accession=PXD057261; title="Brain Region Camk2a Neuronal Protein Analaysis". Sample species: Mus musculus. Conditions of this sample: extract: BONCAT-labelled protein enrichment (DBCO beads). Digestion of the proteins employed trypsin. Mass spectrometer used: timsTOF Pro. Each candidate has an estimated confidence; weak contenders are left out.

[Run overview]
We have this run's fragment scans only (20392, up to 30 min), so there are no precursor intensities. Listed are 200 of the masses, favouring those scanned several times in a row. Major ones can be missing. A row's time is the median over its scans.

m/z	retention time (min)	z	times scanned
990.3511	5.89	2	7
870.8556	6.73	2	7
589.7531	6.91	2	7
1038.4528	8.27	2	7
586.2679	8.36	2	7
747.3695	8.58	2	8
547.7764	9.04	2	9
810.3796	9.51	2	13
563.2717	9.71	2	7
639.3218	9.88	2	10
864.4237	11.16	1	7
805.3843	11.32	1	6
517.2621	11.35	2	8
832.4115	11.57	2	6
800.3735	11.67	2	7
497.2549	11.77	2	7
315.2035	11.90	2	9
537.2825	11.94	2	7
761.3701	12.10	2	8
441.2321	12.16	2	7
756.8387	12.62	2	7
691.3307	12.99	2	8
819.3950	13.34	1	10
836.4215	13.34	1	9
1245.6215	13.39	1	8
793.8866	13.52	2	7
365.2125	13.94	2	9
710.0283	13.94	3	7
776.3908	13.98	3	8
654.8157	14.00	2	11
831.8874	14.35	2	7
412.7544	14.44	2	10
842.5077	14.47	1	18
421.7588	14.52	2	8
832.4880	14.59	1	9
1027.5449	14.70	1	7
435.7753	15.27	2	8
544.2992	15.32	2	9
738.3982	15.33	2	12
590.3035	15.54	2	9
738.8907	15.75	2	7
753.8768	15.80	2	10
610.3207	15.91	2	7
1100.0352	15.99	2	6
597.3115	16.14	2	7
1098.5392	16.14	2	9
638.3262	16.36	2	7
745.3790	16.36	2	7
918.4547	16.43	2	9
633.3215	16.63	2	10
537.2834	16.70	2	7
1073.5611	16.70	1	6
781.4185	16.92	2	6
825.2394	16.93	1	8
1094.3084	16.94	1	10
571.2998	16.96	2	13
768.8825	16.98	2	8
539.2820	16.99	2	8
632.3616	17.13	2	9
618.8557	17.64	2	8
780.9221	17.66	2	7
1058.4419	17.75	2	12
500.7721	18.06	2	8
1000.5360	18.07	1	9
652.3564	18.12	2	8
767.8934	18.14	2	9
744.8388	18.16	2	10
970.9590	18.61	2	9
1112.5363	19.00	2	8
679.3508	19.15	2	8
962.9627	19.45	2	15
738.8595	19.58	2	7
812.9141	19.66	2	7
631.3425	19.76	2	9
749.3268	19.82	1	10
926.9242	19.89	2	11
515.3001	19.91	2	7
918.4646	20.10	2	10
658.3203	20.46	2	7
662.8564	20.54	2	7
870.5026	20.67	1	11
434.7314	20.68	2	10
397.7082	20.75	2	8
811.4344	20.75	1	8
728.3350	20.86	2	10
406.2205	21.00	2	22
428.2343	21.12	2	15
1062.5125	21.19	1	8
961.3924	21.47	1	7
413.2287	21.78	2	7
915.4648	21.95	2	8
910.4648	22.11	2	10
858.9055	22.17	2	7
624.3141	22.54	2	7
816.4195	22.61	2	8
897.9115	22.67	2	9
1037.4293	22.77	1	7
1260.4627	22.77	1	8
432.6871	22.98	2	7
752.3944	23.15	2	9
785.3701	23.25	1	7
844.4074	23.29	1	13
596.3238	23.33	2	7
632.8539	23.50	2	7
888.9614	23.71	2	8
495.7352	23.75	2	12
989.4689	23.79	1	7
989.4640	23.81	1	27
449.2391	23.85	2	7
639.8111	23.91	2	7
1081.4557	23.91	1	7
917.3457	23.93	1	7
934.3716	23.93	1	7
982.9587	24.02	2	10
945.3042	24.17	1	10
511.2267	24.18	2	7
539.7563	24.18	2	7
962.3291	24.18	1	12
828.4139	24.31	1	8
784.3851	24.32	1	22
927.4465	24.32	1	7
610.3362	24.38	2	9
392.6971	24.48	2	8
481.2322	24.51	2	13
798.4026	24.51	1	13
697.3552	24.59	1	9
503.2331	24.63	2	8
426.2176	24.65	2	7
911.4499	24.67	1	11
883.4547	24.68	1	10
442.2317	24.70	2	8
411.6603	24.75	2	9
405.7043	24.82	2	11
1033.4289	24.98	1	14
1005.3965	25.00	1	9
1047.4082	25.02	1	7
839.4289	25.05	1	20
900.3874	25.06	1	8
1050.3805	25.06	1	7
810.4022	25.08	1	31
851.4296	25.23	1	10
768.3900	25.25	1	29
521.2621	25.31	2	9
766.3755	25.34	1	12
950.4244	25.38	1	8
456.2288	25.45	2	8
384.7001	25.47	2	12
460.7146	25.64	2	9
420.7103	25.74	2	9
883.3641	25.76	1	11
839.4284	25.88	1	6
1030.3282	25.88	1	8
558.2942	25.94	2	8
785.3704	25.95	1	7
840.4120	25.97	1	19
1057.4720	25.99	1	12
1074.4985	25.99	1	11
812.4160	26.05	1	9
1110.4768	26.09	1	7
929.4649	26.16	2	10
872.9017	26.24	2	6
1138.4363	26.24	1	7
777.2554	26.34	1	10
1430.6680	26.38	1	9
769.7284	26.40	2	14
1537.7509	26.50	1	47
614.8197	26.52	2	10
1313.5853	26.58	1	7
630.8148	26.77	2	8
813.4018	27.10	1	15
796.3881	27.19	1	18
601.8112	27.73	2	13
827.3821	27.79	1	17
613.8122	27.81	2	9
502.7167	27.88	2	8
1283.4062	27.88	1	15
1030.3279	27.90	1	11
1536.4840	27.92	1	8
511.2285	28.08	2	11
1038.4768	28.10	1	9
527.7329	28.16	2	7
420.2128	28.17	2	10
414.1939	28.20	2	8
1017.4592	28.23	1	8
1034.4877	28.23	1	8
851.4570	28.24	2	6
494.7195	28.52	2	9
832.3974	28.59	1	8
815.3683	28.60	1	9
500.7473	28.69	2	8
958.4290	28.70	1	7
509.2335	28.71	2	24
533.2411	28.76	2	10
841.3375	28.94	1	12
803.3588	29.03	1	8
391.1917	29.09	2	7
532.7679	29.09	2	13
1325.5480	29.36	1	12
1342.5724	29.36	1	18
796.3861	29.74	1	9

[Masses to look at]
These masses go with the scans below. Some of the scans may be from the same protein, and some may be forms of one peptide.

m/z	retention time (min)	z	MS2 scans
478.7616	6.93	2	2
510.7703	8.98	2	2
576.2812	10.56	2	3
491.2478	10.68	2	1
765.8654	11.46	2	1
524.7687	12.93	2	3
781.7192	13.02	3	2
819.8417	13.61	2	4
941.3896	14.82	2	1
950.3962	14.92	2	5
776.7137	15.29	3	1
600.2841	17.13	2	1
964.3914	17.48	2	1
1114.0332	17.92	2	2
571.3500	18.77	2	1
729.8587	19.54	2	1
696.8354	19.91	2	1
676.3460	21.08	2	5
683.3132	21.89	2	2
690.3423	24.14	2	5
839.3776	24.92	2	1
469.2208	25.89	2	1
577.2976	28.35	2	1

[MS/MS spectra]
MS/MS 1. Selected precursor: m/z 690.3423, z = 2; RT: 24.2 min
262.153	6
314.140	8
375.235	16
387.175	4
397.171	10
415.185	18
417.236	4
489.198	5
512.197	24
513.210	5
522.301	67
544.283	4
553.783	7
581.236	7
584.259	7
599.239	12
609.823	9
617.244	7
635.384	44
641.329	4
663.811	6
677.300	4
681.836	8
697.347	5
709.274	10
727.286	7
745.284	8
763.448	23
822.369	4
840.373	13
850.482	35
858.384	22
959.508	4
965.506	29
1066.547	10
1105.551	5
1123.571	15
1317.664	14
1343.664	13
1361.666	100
Assignments:
  262.153 y2+
  314.140 b3+
  375.235 y3+
  397.171 b4-H2O+
  415.185 b4+
  417.236 y7-NH3++
  512.197 b5-H2O+
  522.301 y4+
  553.783 y10-NH3++
  599.239 b6-H2O+
  609.823 y11-H2O++
  617.244 b6+
  635.384 y5+
  681.836 parent-NH3++
  727.286 b7-H2O+
  763.448 y6+
  840.373 b8-H2O+
  850.482 y7+
  858.384 b8+
  965.506 y8+
  1066.547 y9+
  1105.551 y10-H2O+
  1123.571 y10+
Best hit: [Formyl]-DLGTDSQIFISR
Estimated confidence: very likely, 90%
Alternatives: nothing close
Source protein: Rab GDP dissociation inhibitor beta (Gdi2, Q61598)

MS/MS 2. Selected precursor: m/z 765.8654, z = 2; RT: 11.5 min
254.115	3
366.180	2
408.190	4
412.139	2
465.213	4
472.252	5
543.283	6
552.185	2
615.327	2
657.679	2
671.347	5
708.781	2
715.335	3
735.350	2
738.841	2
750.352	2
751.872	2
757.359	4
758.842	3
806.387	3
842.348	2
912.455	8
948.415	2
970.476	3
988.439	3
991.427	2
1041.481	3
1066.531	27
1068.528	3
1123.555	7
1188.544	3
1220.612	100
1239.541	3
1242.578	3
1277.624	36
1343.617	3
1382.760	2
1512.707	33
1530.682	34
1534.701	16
Assignments:
  254.115 b3+
  408.190 b5+
  465.213 b6+
  472.252 y4+
  543.283 y5+
  671.347 y7+
  757.359 parent-NH3++
  912.455 y10+
  988.439 b13+
  1041.481 b14-H2O+
  1066.531 y12+
  1123.555 y13+
  1220.612 y14+
  1277.624 y15+
Best hit: [Formyl]-GPAGPGPGPGSGAAPEAR
Estimated confidence: toss-up, 40%
Alternatives: nothing close
Source protein: Disks large-associated protein 3 (Dlgap3, Q6PFD5), if the peptide is right

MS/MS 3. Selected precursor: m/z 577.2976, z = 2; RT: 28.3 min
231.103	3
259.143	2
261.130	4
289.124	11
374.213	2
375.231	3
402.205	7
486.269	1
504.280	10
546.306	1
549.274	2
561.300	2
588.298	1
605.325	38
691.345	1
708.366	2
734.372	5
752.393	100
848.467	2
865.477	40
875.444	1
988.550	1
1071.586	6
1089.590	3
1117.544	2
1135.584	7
Assignments:
  259.143 y2-NH3+
  261.130 a2+
  289.124 b2+
  374.213 a3+
  375.231 y3+
  402.205 b3+
  486.269 y4-H2O+
  504.280 y4+
  549.274 b4+
  588.298 y5-NH3+
  605.325 y5+
  752.393 y6+
  865.477 y7+
Best hit: [Formyl]-M[Oxidation]LLFTEVTR
Estimated confidence: very likely, 85%
Alternatives: nothing close
Source protein: Rab GDP dissociation inhibitor beta (Gdi2, Q61598)

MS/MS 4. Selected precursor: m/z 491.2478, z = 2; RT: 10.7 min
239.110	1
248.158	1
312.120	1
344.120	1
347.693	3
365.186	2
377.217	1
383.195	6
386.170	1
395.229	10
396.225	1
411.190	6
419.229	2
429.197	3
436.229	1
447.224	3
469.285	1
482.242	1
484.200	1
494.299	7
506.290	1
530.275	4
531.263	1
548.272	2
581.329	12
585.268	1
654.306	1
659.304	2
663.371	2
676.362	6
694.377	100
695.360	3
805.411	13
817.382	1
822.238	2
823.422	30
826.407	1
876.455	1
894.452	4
Assignments:
  248.158 y2+
  347.693 y6++
  377.217 y3-H2O+
  395.229 y3+
  429.197 EP[Oxidation]SV internal
  447.224 P[Oxidation]SVF internal
  482.242 parent-H2O++
  494.299 y4+
  548.272 P[Oxidation]SVFT internal
  581.329 y5+
  676.362 y6-H2O+
  694.377 y6+
  805.411 y7-H2O+
  817.382 b8-H2O+
  823.422 y7+
  876.455 y8-H2O+
  894.452 y8+
Best hit: SAEP[Oxidation]SVFTK
Estimated confidence: very likely, 90%
Alternatives: nothing close
Source protein: Glutamate receptor 3 (Gria3, Q9Z2W9)

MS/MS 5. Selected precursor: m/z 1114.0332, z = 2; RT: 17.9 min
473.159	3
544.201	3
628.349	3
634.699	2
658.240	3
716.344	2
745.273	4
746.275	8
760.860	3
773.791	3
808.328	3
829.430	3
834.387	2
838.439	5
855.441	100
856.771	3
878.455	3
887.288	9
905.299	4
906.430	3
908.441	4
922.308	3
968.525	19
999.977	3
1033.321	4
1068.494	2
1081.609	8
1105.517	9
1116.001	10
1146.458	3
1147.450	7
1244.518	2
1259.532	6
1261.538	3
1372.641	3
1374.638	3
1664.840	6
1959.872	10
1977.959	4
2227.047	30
Assignments:
  473.159 b4+
  544.201 b5+
  658.240 b6+
  745.273 b7+
  855.441 y7+
  887.288 b8-H2O+
  905.299 b8+
  968.525 y8+
  1081.609 y9+
  1105.517 parent-NH3++
  1146.458 b10+
  1259.532 b11+
  2227.047 parent+
Best hit: [Formyl]-NTNDANSC[Carbamidomethyl]QIIIPQNQVNR
Estimated confidence: toss-up, 40%
Alternatives: nothing close
Source protein: Rab GDP dissociation inhibitor beta (Gdi2, Q61598) (or a close relative), if the peptide is right

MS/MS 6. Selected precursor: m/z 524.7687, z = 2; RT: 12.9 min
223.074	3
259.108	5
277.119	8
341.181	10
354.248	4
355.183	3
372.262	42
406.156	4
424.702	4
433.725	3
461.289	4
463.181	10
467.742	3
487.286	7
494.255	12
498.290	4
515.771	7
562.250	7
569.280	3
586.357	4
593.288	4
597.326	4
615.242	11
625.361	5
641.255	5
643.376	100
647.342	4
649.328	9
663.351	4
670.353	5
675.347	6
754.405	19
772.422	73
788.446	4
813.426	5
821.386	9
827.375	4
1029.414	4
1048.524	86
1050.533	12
Assignments:
  259.108 b2-H2O+
  277.119 b2+
  341.181 DPK internal
  354.248 y3-H2O+
  372.262 y3+
  406.156 b3+
  463.181 b4+
  487.286 y4+
  515.771 parent-H2O++
  562.250 b5+
  586.357 y5+
  625.361 y6-H2O+
  643.376 y6+
  754.405 y7-H2O+
  772.422 y7+
  1048.524 parent+
Best hit: [Formyl]-TFEGVDPKK
Estimated confidence: very likely, 90%
Alternatives: nothing close
Source protein: Rab GDP dissociation inhibitor beta (Gdi2, Q61598)

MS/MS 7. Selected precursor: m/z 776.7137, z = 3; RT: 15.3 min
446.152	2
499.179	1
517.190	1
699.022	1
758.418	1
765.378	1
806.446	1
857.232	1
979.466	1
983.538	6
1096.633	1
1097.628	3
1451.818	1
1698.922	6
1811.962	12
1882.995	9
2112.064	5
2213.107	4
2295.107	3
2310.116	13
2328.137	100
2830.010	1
Assignments:
  446.152 b4+
  499.179 b5-H2O+
  517.190 b5+
  983.538 y8+
  1096.633 y9+
  1811.962 y15+
  1882.995 y16+
  2112.064 y18+
  2213.107 y19+
  2328.137 parent+
Best hit: N[Deamidated]TNDANSC[Carbamidomethyl]QIIIPQNQVNRK
Estimated confidence: likely, 65%
Alternatives: NTN[Deamidated]DANSC[Carbamidomethyl]QIIIPQNQVNRK, long shot, 25%
The doubt is over which residue is modified.
Source protein: Rab GDP dissociation inhibitor beta (Gdi2, Q61598) (or a close relative)

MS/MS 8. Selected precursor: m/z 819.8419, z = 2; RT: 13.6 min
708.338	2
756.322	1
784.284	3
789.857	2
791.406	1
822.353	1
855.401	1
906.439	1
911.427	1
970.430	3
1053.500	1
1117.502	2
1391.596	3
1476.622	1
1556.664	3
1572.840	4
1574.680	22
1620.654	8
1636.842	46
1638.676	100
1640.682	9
Assignments:
  708.338 y5+
  784.284 b7+
  791.406 y6-CH4SO+
  855.401 y6+
  906.439 y7-CH4SO+
  970.430 y7+
  1053.500 y8-CH4SO+
  1117.502 y8+
  1638.676 parent+
Best hit: M[Oxidation]TGSEFDFEEM[Oxidation]KR
Estimated confidence: very likely, 90%
Alternatives: nothing close
Source protein: Rab GDP dissociation inhibitor beta (Gdi2, Q61598)

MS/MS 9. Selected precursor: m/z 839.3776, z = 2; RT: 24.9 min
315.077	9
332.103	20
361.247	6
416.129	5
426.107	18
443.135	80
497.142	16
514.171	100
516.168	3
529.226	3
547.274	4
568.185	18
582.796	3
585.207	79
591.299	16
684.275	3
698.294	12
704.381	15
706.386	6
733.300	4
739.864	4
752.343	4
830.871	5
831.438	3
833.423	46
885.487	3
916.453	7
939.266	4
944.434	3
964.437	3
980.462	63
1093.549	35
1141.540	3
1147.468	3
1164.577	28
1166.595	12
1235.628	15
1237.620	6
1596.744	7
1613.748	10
Assignments:
  315.077 b3-NH3+
  332.103 b3+
  361.247 y3+
  426.107 b4-NH3+
  443.135 b4+
  497.142 b5-NH3+
  514.171 b5+
  547.274 y9++
  568.185 b6-NH3+
  582.796 y10++
  585.207 b6+
  591.299 y5+
  698.294 b7+
  704.381 y6+
  830.871 parent-NH3++
  833.423 y7+
  980.462 y8+
  1093.549 y9+
  1164.577 y10+
  1235.628 y11+
Best hit: C[Carbamidomethyl]GNQ[Ammonia-loss]AAIM[Oxidation]ELDDTLK
Estimated confidence: toss-up, 60%
Alternatives: C[Carbamidomethyl]GN[Ammonia-loss]QAAIM[Oxidation]ELDDTLK, long shot, 15%
The doubt is over which residue is modified.
Source protein: Serine/threonine-protein phosphatase 2A catalytic subunit alpha isoform (Ppp2ca, P63330) (or a close relative), if the peptide is right

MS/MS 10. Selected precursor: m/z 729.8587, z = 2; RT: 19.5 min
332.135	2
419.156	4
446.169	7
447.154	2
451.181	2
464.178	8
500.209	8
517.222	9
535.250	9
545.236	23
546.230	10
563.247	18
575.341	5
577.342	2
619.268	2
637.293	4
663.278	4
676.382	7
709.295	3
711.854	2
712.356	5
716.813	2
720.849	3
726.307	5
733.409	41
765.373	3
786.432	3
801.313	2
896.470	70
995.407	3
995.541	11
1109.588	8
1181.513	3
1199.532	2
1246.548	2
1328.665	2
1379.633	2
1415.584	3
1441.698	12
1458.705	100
Assignments:
  446.169 b4-H2O+
  447.154 b4-NH3+
  451.181 YGTE internal
  464.178 b4+
  535.250 a5+
  545.236 b5-H2O+
  563.247 b5+
  575.341 y5+
  676.382 y6+
  720.849 parent-H2O++
  726.307 b6+
  733.409 y7+
  896.470 y8+
  995.407 b9-H2O+
  995.541 y9+
  1109.588 y10+
  1181.513 b11-H2O+
  1199.532 b11+
  1458.705 parent+
Best hit: EGYNVYGTESVKI
Estimated confidence: near certain, 99%
Alternatives: nothing close
Source protein: Glutamate receptor 3 (Gria3, Q9Z2W9)

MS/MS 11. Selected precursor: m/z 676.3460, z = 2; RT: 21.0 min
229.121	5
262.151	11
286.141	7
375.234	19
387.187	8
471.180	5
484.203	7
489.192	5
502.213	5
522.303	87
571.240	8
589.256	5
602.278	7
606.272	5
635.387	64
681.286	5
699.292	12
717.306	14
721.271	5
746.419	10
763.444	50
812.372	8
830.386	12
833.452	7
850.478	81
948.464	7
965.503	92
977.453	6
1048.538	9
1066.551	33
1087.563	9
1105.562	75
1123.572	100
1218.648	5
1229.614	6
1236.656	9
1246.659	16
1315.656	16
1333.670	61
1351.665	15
Against scan 1, this peptide measures about 27.99 Da lighter. Recurring here: that scan's y3+, y4+, y5+, y6+, y7+, y8+, y9+ and y10+. Shifted by that mass: that scan's b3+ to 286.141, b4+ to 387.187, b8+ to 830.386.
Assignments:
  229.121 b2+
  262.151 y2+
  286.141 b3+
  375.234 y3+
  387.187 b4+
  484.203 b5-H2O+
  502.213 b5+
  522.303 y4+
  571.240 b6-H2O+
  635.387 y5+
  699.292 b7-H2O+
  717.306 b7+
  746.419 y6-NH3+
  763.444 y6+
  812.372 b8-H2O+
  830.386 b8+
  833.452 y7-NH3+
  850.478 y7+
  965.503 y8+
  977.453 b9+
  1048.538 y9-H2O+
  1066.551 y9+
  1105.562 y10-H2O+
  1123.572 y10+
  1218.648 y11-H2O+
  1236.656 y11+
Best hit: DLGTDSQIFISR
Estimated confidence: near certain, 99%
Alternatives: nothing close
Source protein: Rab GDP dissociation inhibitor beta (Gdi2, Q61598)

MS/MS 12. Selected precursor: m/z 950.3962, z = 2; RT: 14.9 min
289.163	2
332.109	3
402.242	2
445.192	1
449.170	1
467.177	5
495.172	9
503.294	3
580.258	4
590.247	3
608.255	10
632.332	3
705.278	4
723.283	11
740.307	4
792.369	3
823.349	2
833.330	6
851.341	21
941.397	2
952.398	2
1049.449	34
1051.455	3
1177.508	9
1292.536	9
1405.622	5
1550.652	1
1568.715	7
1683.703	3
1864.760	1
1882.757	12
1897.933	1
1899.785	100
Assignments:
  289.163 y2+
  332.109 b3+
  402.242 y3+
  467.177 a4+
  495.172 b4+
  503.294 y4+
  580.258 y9-H2O++
  590.247 b5-H2O+
  608.255 b5+
  632.332 y5+
  705.278 b6-H2O+
  723.283 b6+
  792.369 y6+
  823.349 a7+
  833.330 b7-H2O+
  851.341 b7+
  941.397 parent-H2O++
  952.398 y7+
  1049.449 y8+
  1177.508 y9+
  1292.536 y10+
  1405.622 y11+
  1683.703 y13+
  1899.785 parent+
Best hit: TDDYLDQPC[Carbamidomethyl]C[Carbamidomethyl]ETINR
Estimated confidence: near certain, 99%
Alternatives: nothing close
Source protein: Rab GDP dissociation inhibitor beta (Gdi2, Q61598)

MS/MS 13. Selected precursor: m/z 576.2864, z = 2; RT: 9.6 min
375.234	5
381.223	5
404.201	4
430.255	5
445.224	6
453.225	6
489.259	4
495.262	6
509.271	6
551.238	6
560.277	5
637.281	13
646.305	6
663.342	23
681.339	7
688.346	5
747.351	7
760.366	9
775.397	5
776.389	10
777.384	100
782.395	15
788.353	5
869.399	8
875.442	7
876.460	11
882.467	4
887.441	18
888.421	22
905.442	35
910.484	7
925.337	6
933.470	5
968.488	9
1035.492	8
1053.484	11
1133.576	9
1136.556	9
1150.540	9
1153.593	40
Assignments:
  375.234 y3+
  453.225 y8++
  663.342 y6+
  777.384 y7+
  888.421 y8-NH3+
  905.442 y8+
  1035.492 y9-NH3+
Best hit: VFQNSSNLSR
Estimated confidence: likely, 75%
Alternatives: nothing close
Source protein: PR domain zinc finger protein 15 (Prdm15, E9Q8T2), if the peptide is right

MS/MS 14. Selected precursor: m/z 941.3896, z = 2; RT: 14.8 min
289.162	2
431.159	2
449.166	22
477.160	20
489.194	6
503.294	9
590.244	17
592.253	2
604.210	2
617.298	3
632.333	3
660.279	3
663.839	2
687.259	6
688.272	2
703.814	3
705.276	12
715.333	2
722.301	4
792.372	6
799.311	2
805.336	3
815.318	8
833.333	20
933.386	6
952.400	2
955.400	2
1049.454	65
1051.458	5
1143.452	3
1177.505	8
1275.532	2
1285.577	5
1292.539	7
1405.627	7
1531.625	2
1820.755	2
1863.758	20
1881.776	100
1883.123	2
Assignments:
  289.162 y2+
  449.166 a4+
  477.160 b4+
  503.294 y4+
  590.244 b5+
  632.333 y5+
  687.259 b6-H2O+
  705.276 b6+
  792.372 y6+
  805.336 a7+
  815.318 b7-H2O+
  833.333 b7+
  952.400 y7+
  1049.454 y8+
  1177.505 y9+
  1275.532 y10-NH3+
  1292.539 y10+
  1405.627 y11+
  1881.776 parent+
Best hit: TD[Dehydrated]DYLDQPC[Carbamidomethyl]C[Carbamidomethyl]ETINR
Estimated confidence: long shot, 30%
Alternatives: TDD[Dehydrated]YLDQPC[Carbamidomethyl]C[Carbamidomethyl]ETINR, long shot, 30%; T[Dehydrated]DDYLDQPC[Carbamidomethyl]C[Carbamidomethyl]ETINR, long shot, 30%
The doubt is over which residue is modified.
Source protein: Rab GDP dissociation inhibitor beta (Gdi2, Q61598)

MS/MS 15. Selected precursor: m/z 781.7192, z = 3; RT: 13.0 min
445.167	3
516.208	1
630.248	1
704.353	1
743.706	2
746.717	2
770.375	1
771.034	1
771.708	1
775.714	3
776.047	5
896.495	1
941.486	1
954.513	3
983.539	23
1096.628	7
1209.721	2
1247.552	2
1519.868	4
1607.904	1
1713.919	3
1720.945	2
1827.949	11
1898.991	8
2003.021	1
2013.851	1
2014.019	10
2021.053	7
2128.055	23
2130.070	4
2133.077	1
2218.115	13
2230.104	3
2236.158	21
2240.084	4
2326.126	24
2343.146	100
Assignments: nothing assigned
Best hit: unknown

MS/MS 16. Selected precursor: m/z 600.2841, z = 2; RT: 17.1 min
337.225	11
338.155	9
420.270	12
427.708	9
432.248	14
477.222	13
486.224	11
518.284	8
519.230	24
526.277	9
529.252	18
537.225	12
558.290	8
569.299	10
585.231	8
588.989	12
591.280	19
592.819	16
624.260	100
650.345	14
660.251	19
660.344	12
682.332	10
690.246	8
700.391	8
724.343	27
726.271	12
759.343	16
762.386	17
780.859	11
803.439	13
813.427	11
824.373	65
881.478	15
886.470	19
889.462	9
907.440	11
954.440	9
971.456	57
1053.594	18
Assignments:
  477.222 y8-H2O++
  486.224 y8++
  537.225 y4+
  558.290 b5-H2O+
  624.260 y5+
  824.373 y7+
  907.440 y8-CH4SO+
Best hit: DIFTVSM[Oxidation]NEK
Estimated confidence: very likely, 90%
Alternatives: nothing close
Source protein: Sulfotransferase 4A1 (Sult4a1, P63046)

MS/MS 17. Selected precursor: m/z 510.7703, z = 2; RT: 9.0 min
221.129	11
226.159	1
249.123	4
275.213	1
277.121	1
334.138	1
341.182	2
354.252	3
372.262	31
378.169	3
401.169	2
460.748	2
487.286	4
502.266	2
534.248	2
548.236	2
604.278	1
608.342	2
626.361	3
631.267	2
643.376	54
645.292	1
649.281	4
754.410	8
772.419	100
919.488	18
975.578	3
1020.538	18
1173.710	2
Against scan 6, the neutral mass is about 28.00 Da lighter. The peaks in common include scan 6's y3+, y4+, y6+ and y7+. Shifted by that mass: that scan's b2+ to 249.123, b3+ to 378.169.
Assignments:
  221.129 a2+
  249.123 b2+
  334.138 FEG internal
  341.182 DPK internal
  354.252 y3-H2O+
  372.262 y3+
  378.169 b3+
  401.169 EGVD internal
  487.286 y4+
  631.267 b6-H2O+
  643.376 y6+
  649.281 b6+
  754.410 y7-H2O+
  772.419 y7+
  919.488 y8+
  1020.538 parent+
Best hit: TFEGVDPKK
Estimated confidence: near certain, 99%
Alternatives: nothing close
Source protein: Rab GDP dissociation inhibitor beta (Gdi2, Q61598)

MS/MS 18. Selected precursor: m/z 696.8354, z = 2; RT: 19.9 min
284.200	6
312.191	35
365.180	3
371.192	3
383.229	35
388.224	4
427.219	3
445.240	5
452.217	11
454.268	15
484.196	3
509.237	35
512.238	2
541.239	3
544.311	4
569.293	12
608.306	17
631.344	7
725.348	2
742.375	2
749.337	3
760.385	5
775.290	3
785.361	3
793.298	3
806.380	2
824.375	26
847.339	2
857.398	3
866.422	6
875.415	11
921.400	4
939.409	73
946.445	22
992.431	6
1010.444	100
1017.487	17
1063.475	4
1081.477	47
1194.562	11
Assignments:
  284.200 a3+
  312.191 b3+
  365.180 y3+
  371.192 LAAD internal
  383.229 b4+
  445.240 y5-CH4SO+
  452.217 y4+
  454.268 b5+
  509.237 y5+
  541.239 y11++
  544.311 y6-CH4SO+
  569.293 b6+
  608.306 y6+
  631.344 y7-CH4SO+
  760.385 y8-CH4SO+
  785.361 b8+
  806.380 y8-H2O+
  824.375 y8+
  866.422 b9-H2O+
  921.400 y9-H2O+
  939.409 y9+
  946.445 y10-CH4SO+
  992.431 y10-H2O+
  1010.444 y10+
  1017.487 y11-CH4SO+
  1063.475 y11-H2O+
  1081.477 y11+
  1194.562 y12+
Best hit: [Formyl]-GILAADESVGSM[Oxidation]AK
Estimated confidence: very likely, 90%
Alternatives: nothing close
Source protein: Fructose-bisphosphate aldolase C (Aldoc, P05063)

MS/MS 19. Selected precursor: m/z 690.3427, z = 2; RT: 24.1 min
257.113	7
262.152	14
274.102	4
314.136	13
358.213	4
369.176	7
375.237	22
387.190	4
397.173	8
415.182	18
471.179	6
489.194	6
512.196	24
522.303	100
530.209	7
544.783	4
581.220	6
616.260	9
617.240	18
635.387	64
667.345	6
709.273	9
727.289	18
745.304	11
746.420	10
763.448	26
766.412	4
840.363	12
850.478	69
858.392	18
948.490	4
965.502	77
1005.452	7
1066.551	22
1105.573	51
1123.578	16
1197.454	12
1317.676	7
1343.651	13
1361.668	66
Same precursor as scan 1 and at about the same time. The peaks in common include scan 1's y3+, y4+, y5+, y6+, y7+, y8+, y9+ and y10+.
Assignments:
  257.113 b2+
  262.152 y2+
  274.102 GTD internal
  314.136 b3+
  358.213 y3-NH3+
  375.237 y3+
  387.190 a4+
  397.173 b4-H2O+
  415.182 b4+
  512.196 b5-H2O+
  522.303 y4+
  530.209 b5+
  617.240 b6+
  635.387 y5+
  727.289 b7-H2O+
  745.304 b7+
  746.420 y6-NH3+
  763.448 y6+
  840.363 b8-H2O+
  850.478 y7+
  858.392 b8+
  965.502 y8+
  1005.452 b9+
  1066.551 y9+
  1105.573 y10-H2O+
  1123.578 y10+
Best hit: [Formyl]-DLGTDSQIFISR
Estimated confidence: very likely, 90%
Alternatives: nothing close
Source protein: Rab GDP dissociation inhibitor beta (Gdi2, Q61598)

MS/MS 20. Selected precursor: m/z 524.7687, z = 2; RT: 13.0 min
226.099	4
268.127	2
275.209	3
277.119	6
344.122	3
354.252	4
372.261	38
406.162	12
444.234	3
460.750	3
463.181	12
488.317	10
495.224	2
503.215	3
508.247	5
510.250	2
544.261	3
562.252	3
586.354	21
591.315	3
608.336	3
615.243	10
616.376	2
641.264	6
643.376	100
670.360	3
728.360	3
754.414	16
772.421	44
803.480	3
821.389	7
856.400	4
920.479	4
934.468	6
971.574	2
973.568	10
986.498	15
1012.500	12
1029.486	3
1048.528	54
The same precursor as scan 6 and at about the same time. Shared peaks include scan 6's b2+, b3+, b4+, b5+, y3+, y5+, y6+ and y7+.
Assignments:
  275.209 y2+
  277.119 b2+
  354.252 y3-H2O+
  372.261 y3+
  406.162 b3+
  463.181 b4+
  562.252 b5+
  586.354 y5+
  643.376 y6+
  754.414 y7-H2O+
  772.421 y7+
  1048.528 parent+
Best hit: [Formyl]-TFEGVDPKK
Estimated confidence: very likely, 85%
Alternatives: nothing close
Source protein: Rab GDP dissociation inhibitor beta (Gdi2, Q61598)

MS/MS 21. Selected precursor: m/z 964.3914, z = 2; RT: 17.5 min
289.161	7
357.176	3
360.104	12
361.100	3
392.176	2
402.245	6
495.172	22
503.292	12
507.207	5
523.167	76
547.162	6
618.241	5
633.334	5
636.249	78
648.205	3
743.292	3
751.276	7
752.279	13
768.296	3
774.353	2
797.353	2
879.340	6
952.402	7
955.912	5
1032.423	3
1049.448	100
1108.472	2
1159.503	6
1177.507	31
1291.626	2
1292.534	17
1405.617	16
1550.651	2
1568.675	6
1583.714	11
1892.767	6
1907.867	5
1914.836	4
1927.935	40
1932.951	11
Relative to scan 12, this peptide measures about 27.99 Da heavier. The peaks in common include scan 12's y2+, y3+, y4+, y7+, y8+, y9+, y10+ and y11+. Shifted by that mass: that scan's b3+ to 360.104, b4+ to 523.167, b5+ to 636.249, b6+ to 751.276, b7+ to 879.340.
Assignments:
  289.161 y2+
  357.176 LDQ internal
  360.104 b3+
  402.245 y3+
  495.172 a4+
  503.292 y4+
  507.207 DDYL internal
  523.167 b4+
  547.162 PC[Carbamidomethyl]C[Carbamidomethyl]E internal
  618.241 b5-H2O+
  636.249 b5+
  751.276 b6+
  774.353 y6-H2O+
  879.340 b7+
  952.402 y7+
  1032.423 y8-NH3+
  1049.448 y8+
  1159.503 y9-H2O+
  1177.507 y9+
  1292.534 y10+
  1405.617 y11+
  1568.675 y12+
Best hit: [Formyl]-TDDYLDQPC[Carbamidomethyl]C[Carbamidomethyl]ETINR
Estimated confidence: very likely, 90%
Alternatives: nothing close
Source protein: Rab GDP dissociation inhibitor beta (Gdi2, Q61598)

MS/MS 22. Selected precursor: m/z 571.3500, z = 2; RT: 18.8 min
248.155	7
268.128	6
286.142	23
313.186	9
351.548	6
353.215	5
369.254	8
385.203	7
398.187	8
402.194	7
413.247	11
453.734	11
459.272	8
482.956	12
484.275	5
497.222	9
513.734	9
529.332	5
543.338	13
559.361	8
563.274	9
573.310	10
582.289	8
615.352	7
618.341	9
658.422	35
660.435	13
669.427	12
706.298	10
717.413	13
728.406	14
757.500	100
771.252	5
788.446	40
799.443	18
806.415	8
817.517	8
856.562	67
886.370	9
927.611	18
Assignments:
  268.128 b3-H2O+
  286.142 b3+
  313.186 VVN internal
  369.254 AVVV internal
  385.203 b4+
  484.275 b5+
  559.361 y5+
  658.422 y6+
  757.500 y7+
  856.562 y8+
  927.611 y9+
Best hit: [Acetyl]-ATAVVVNIGKK
Estimated confidence: near certain, 99%
Alternatives: nothing close
Source protein: Bifunctional phosphoribosylaminoimidazole carboxylase/phosphoribosylaminoimidazole succinocarboxamide synthetase (Paics, Q9DCL9)

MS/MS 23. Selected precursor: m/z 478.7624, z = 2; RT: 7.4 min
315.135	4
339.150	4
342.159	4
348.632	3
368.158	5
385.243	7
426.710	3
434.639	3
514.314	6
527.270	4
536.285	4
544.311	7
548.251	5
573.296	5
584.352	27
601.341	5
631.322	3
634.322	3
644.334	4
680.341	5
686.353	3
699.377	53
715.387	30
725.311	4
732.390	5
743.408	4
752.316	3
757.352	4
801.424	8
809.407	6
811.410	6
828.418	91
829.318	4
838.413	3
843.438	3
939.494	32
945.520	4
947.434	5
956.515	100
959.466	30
Assignments:
  584.352 y5+
  699.377 y6+
  811.410 y7-NH3+
  828.418 y7+
  956.515 parent+
Best hit: KEDAQLPR
Estimated confidence: very likely, 90%
Alternatives: nothing close
Source protein: Stromal membrane-associated protein 2 (Smap2, Q7TN29)

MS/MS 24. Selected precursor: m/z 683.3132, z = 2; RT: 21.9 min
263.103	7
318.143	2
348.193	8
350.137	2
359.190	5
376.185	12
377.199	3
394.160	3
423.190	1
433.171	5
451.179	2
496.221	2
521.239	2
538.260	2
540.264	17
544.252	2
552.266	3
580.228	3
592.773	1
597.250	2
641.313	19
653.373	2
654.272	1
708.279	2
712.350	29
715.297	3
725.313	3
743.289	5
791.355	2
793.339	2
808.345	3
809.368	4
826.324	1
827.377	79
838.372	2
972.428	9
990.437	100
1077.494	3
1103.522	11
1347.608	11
Assignments:
  263.103 b2+
  348.193 a3+
  359.190 y3-H2O+
  376.185 b3+
  377.199 y3+
  394.160 TYE internal
  451.179 YDAT internal
  521.239 b4-H2O+
  540.264 y4+
  552.266 y9++
  641.313 y5+
  654.272 b5+
  712.350 y6+
  725.313 b6+
  808.345 b7-H2O+
  809.368 y7-H2O+
  827.377 y7+
  972.428 y8-H2O+
  990.437 y8+
  1103.522 y9+
Best hit: [Formyl]-YALYDATYETK
Estimated confidence: very likely, 85%
Alternatives: nothing close
Source protein: Cofilin-1 (Cfl1, P18760) (or a close relative)

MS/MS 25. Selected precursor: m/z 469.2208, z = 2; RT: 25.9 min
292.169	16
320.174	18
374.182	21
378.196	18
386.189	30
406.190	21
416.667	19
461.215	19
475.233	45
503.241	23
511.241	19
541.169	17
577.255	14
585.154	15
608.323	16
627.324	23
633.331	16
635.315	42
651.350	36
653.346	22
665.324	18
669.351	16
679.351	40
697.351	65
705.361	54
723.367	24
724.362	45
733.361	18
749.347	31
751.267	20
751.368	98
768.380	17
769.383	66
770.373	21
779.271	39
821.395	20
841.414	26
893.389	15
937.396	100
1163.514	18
Assignments: nothing assigned
Best hit: no reliable match

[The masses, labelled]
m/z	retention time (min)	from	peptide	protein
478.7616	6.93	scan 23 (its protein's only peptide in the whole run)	KEDAQLPR	Smap2 (rests on one peptide)
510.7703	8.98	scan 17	TFEGVDPKK	Gdi2
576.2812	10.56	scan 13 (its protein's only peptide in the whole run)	VFQNSSNLSR (uncertain)	Prdm15, if the peptide is right (rests on one peptide)
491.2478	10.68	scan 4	SAEP[Oxidation]SVFTK	Gria3
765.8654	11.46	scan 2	[Formyl]-GPAGPGPGPGSGAAPEAR (only a guess)	Dlgap3, if the peptide is right
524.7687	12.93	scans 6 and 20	[Formyl]-TFEGVDPKK	Gdi2
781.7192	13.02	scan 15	not assigned	-
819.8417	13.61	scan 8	M[Oxidation]TGSEFDFEEM[Oxidation]KR	Gdi2
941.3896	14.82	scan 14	TD[Dehydrated]DYLDQPC[Carbamidomethyl]C[Carbamidomethyl]ETINR (site uncertain)	Gdi2
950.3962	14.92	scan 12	TDDYLDQPC[Carbamidomethyl]C[Carbamidomethyl]ETINR	Gdi2
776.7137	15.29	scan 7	N[Deamidated]TNDANSC[Carbamidomethyl]QIIIPQNQVNRK (site uncertain)	Gdi2 (or a close relative)
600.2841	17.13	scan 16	DIFTVSM[Oxidation]NEK	Sult4a1
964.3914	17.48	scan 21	[Formyl]-TDDYLDQPC[Carbamidomethyl]C[Carbamidomethyl]ETINR	Gdi2
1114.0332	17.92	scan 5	[Formyl]-NTNDANSC[Carbamidomethyl]QIIIPQNQVNR (only a guess)	Gdi2 (or a close relative), if the peptide is right
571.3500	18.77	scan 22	[Acetyl]-ATAVVVNIGKK	Paics
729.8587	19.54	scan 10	EGYNVYGTESVKI	Gria3
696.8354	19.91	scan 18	[Formyl]-GILAADESVGSM[Oxidation]AK	Aldoc
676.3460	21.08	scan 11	DLGTDSQIFISR	Gdi2
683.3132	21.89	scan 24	[Formyl]-YALYDATYETK	Cfl1 (or a close relative)
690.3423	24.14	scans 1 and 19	[Formyl]-DLGTDSQIFISR	Gdi2
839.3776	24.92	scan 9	C[Carbamidomethyl]GNQ[Ammonia-loss]AAIM[Oxidation]ELDDTLK (uncertain)	Ppp2ca (or a close relative), if the peptide is right
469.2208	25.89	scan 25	not assigned	-
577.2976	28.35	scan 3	[Formyl]-M[Oxidation]LLFTEVTR	Gdi2

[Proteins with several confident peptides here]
- Scans 1, 3, 6, 7, 8, 11, 12, 14, 17, 19, 20 and 21: 6 peptides of Rab GDP dissociation inhibitor beta (Gdi2, Q61598). These scans cover residues 90-98, 157-165, 194-208, 310-329, 391-402 and 424-436 of its 445 residues. 1 of the peptides could also come from a close relative. Scan 5 may belong here too.
- Scans 4 and 10: 2 peptides of Glutamate receptor 3 (Gria3, Q9Z2W9). These scans cover residues 702-710 and 876-888 of its 888 residues.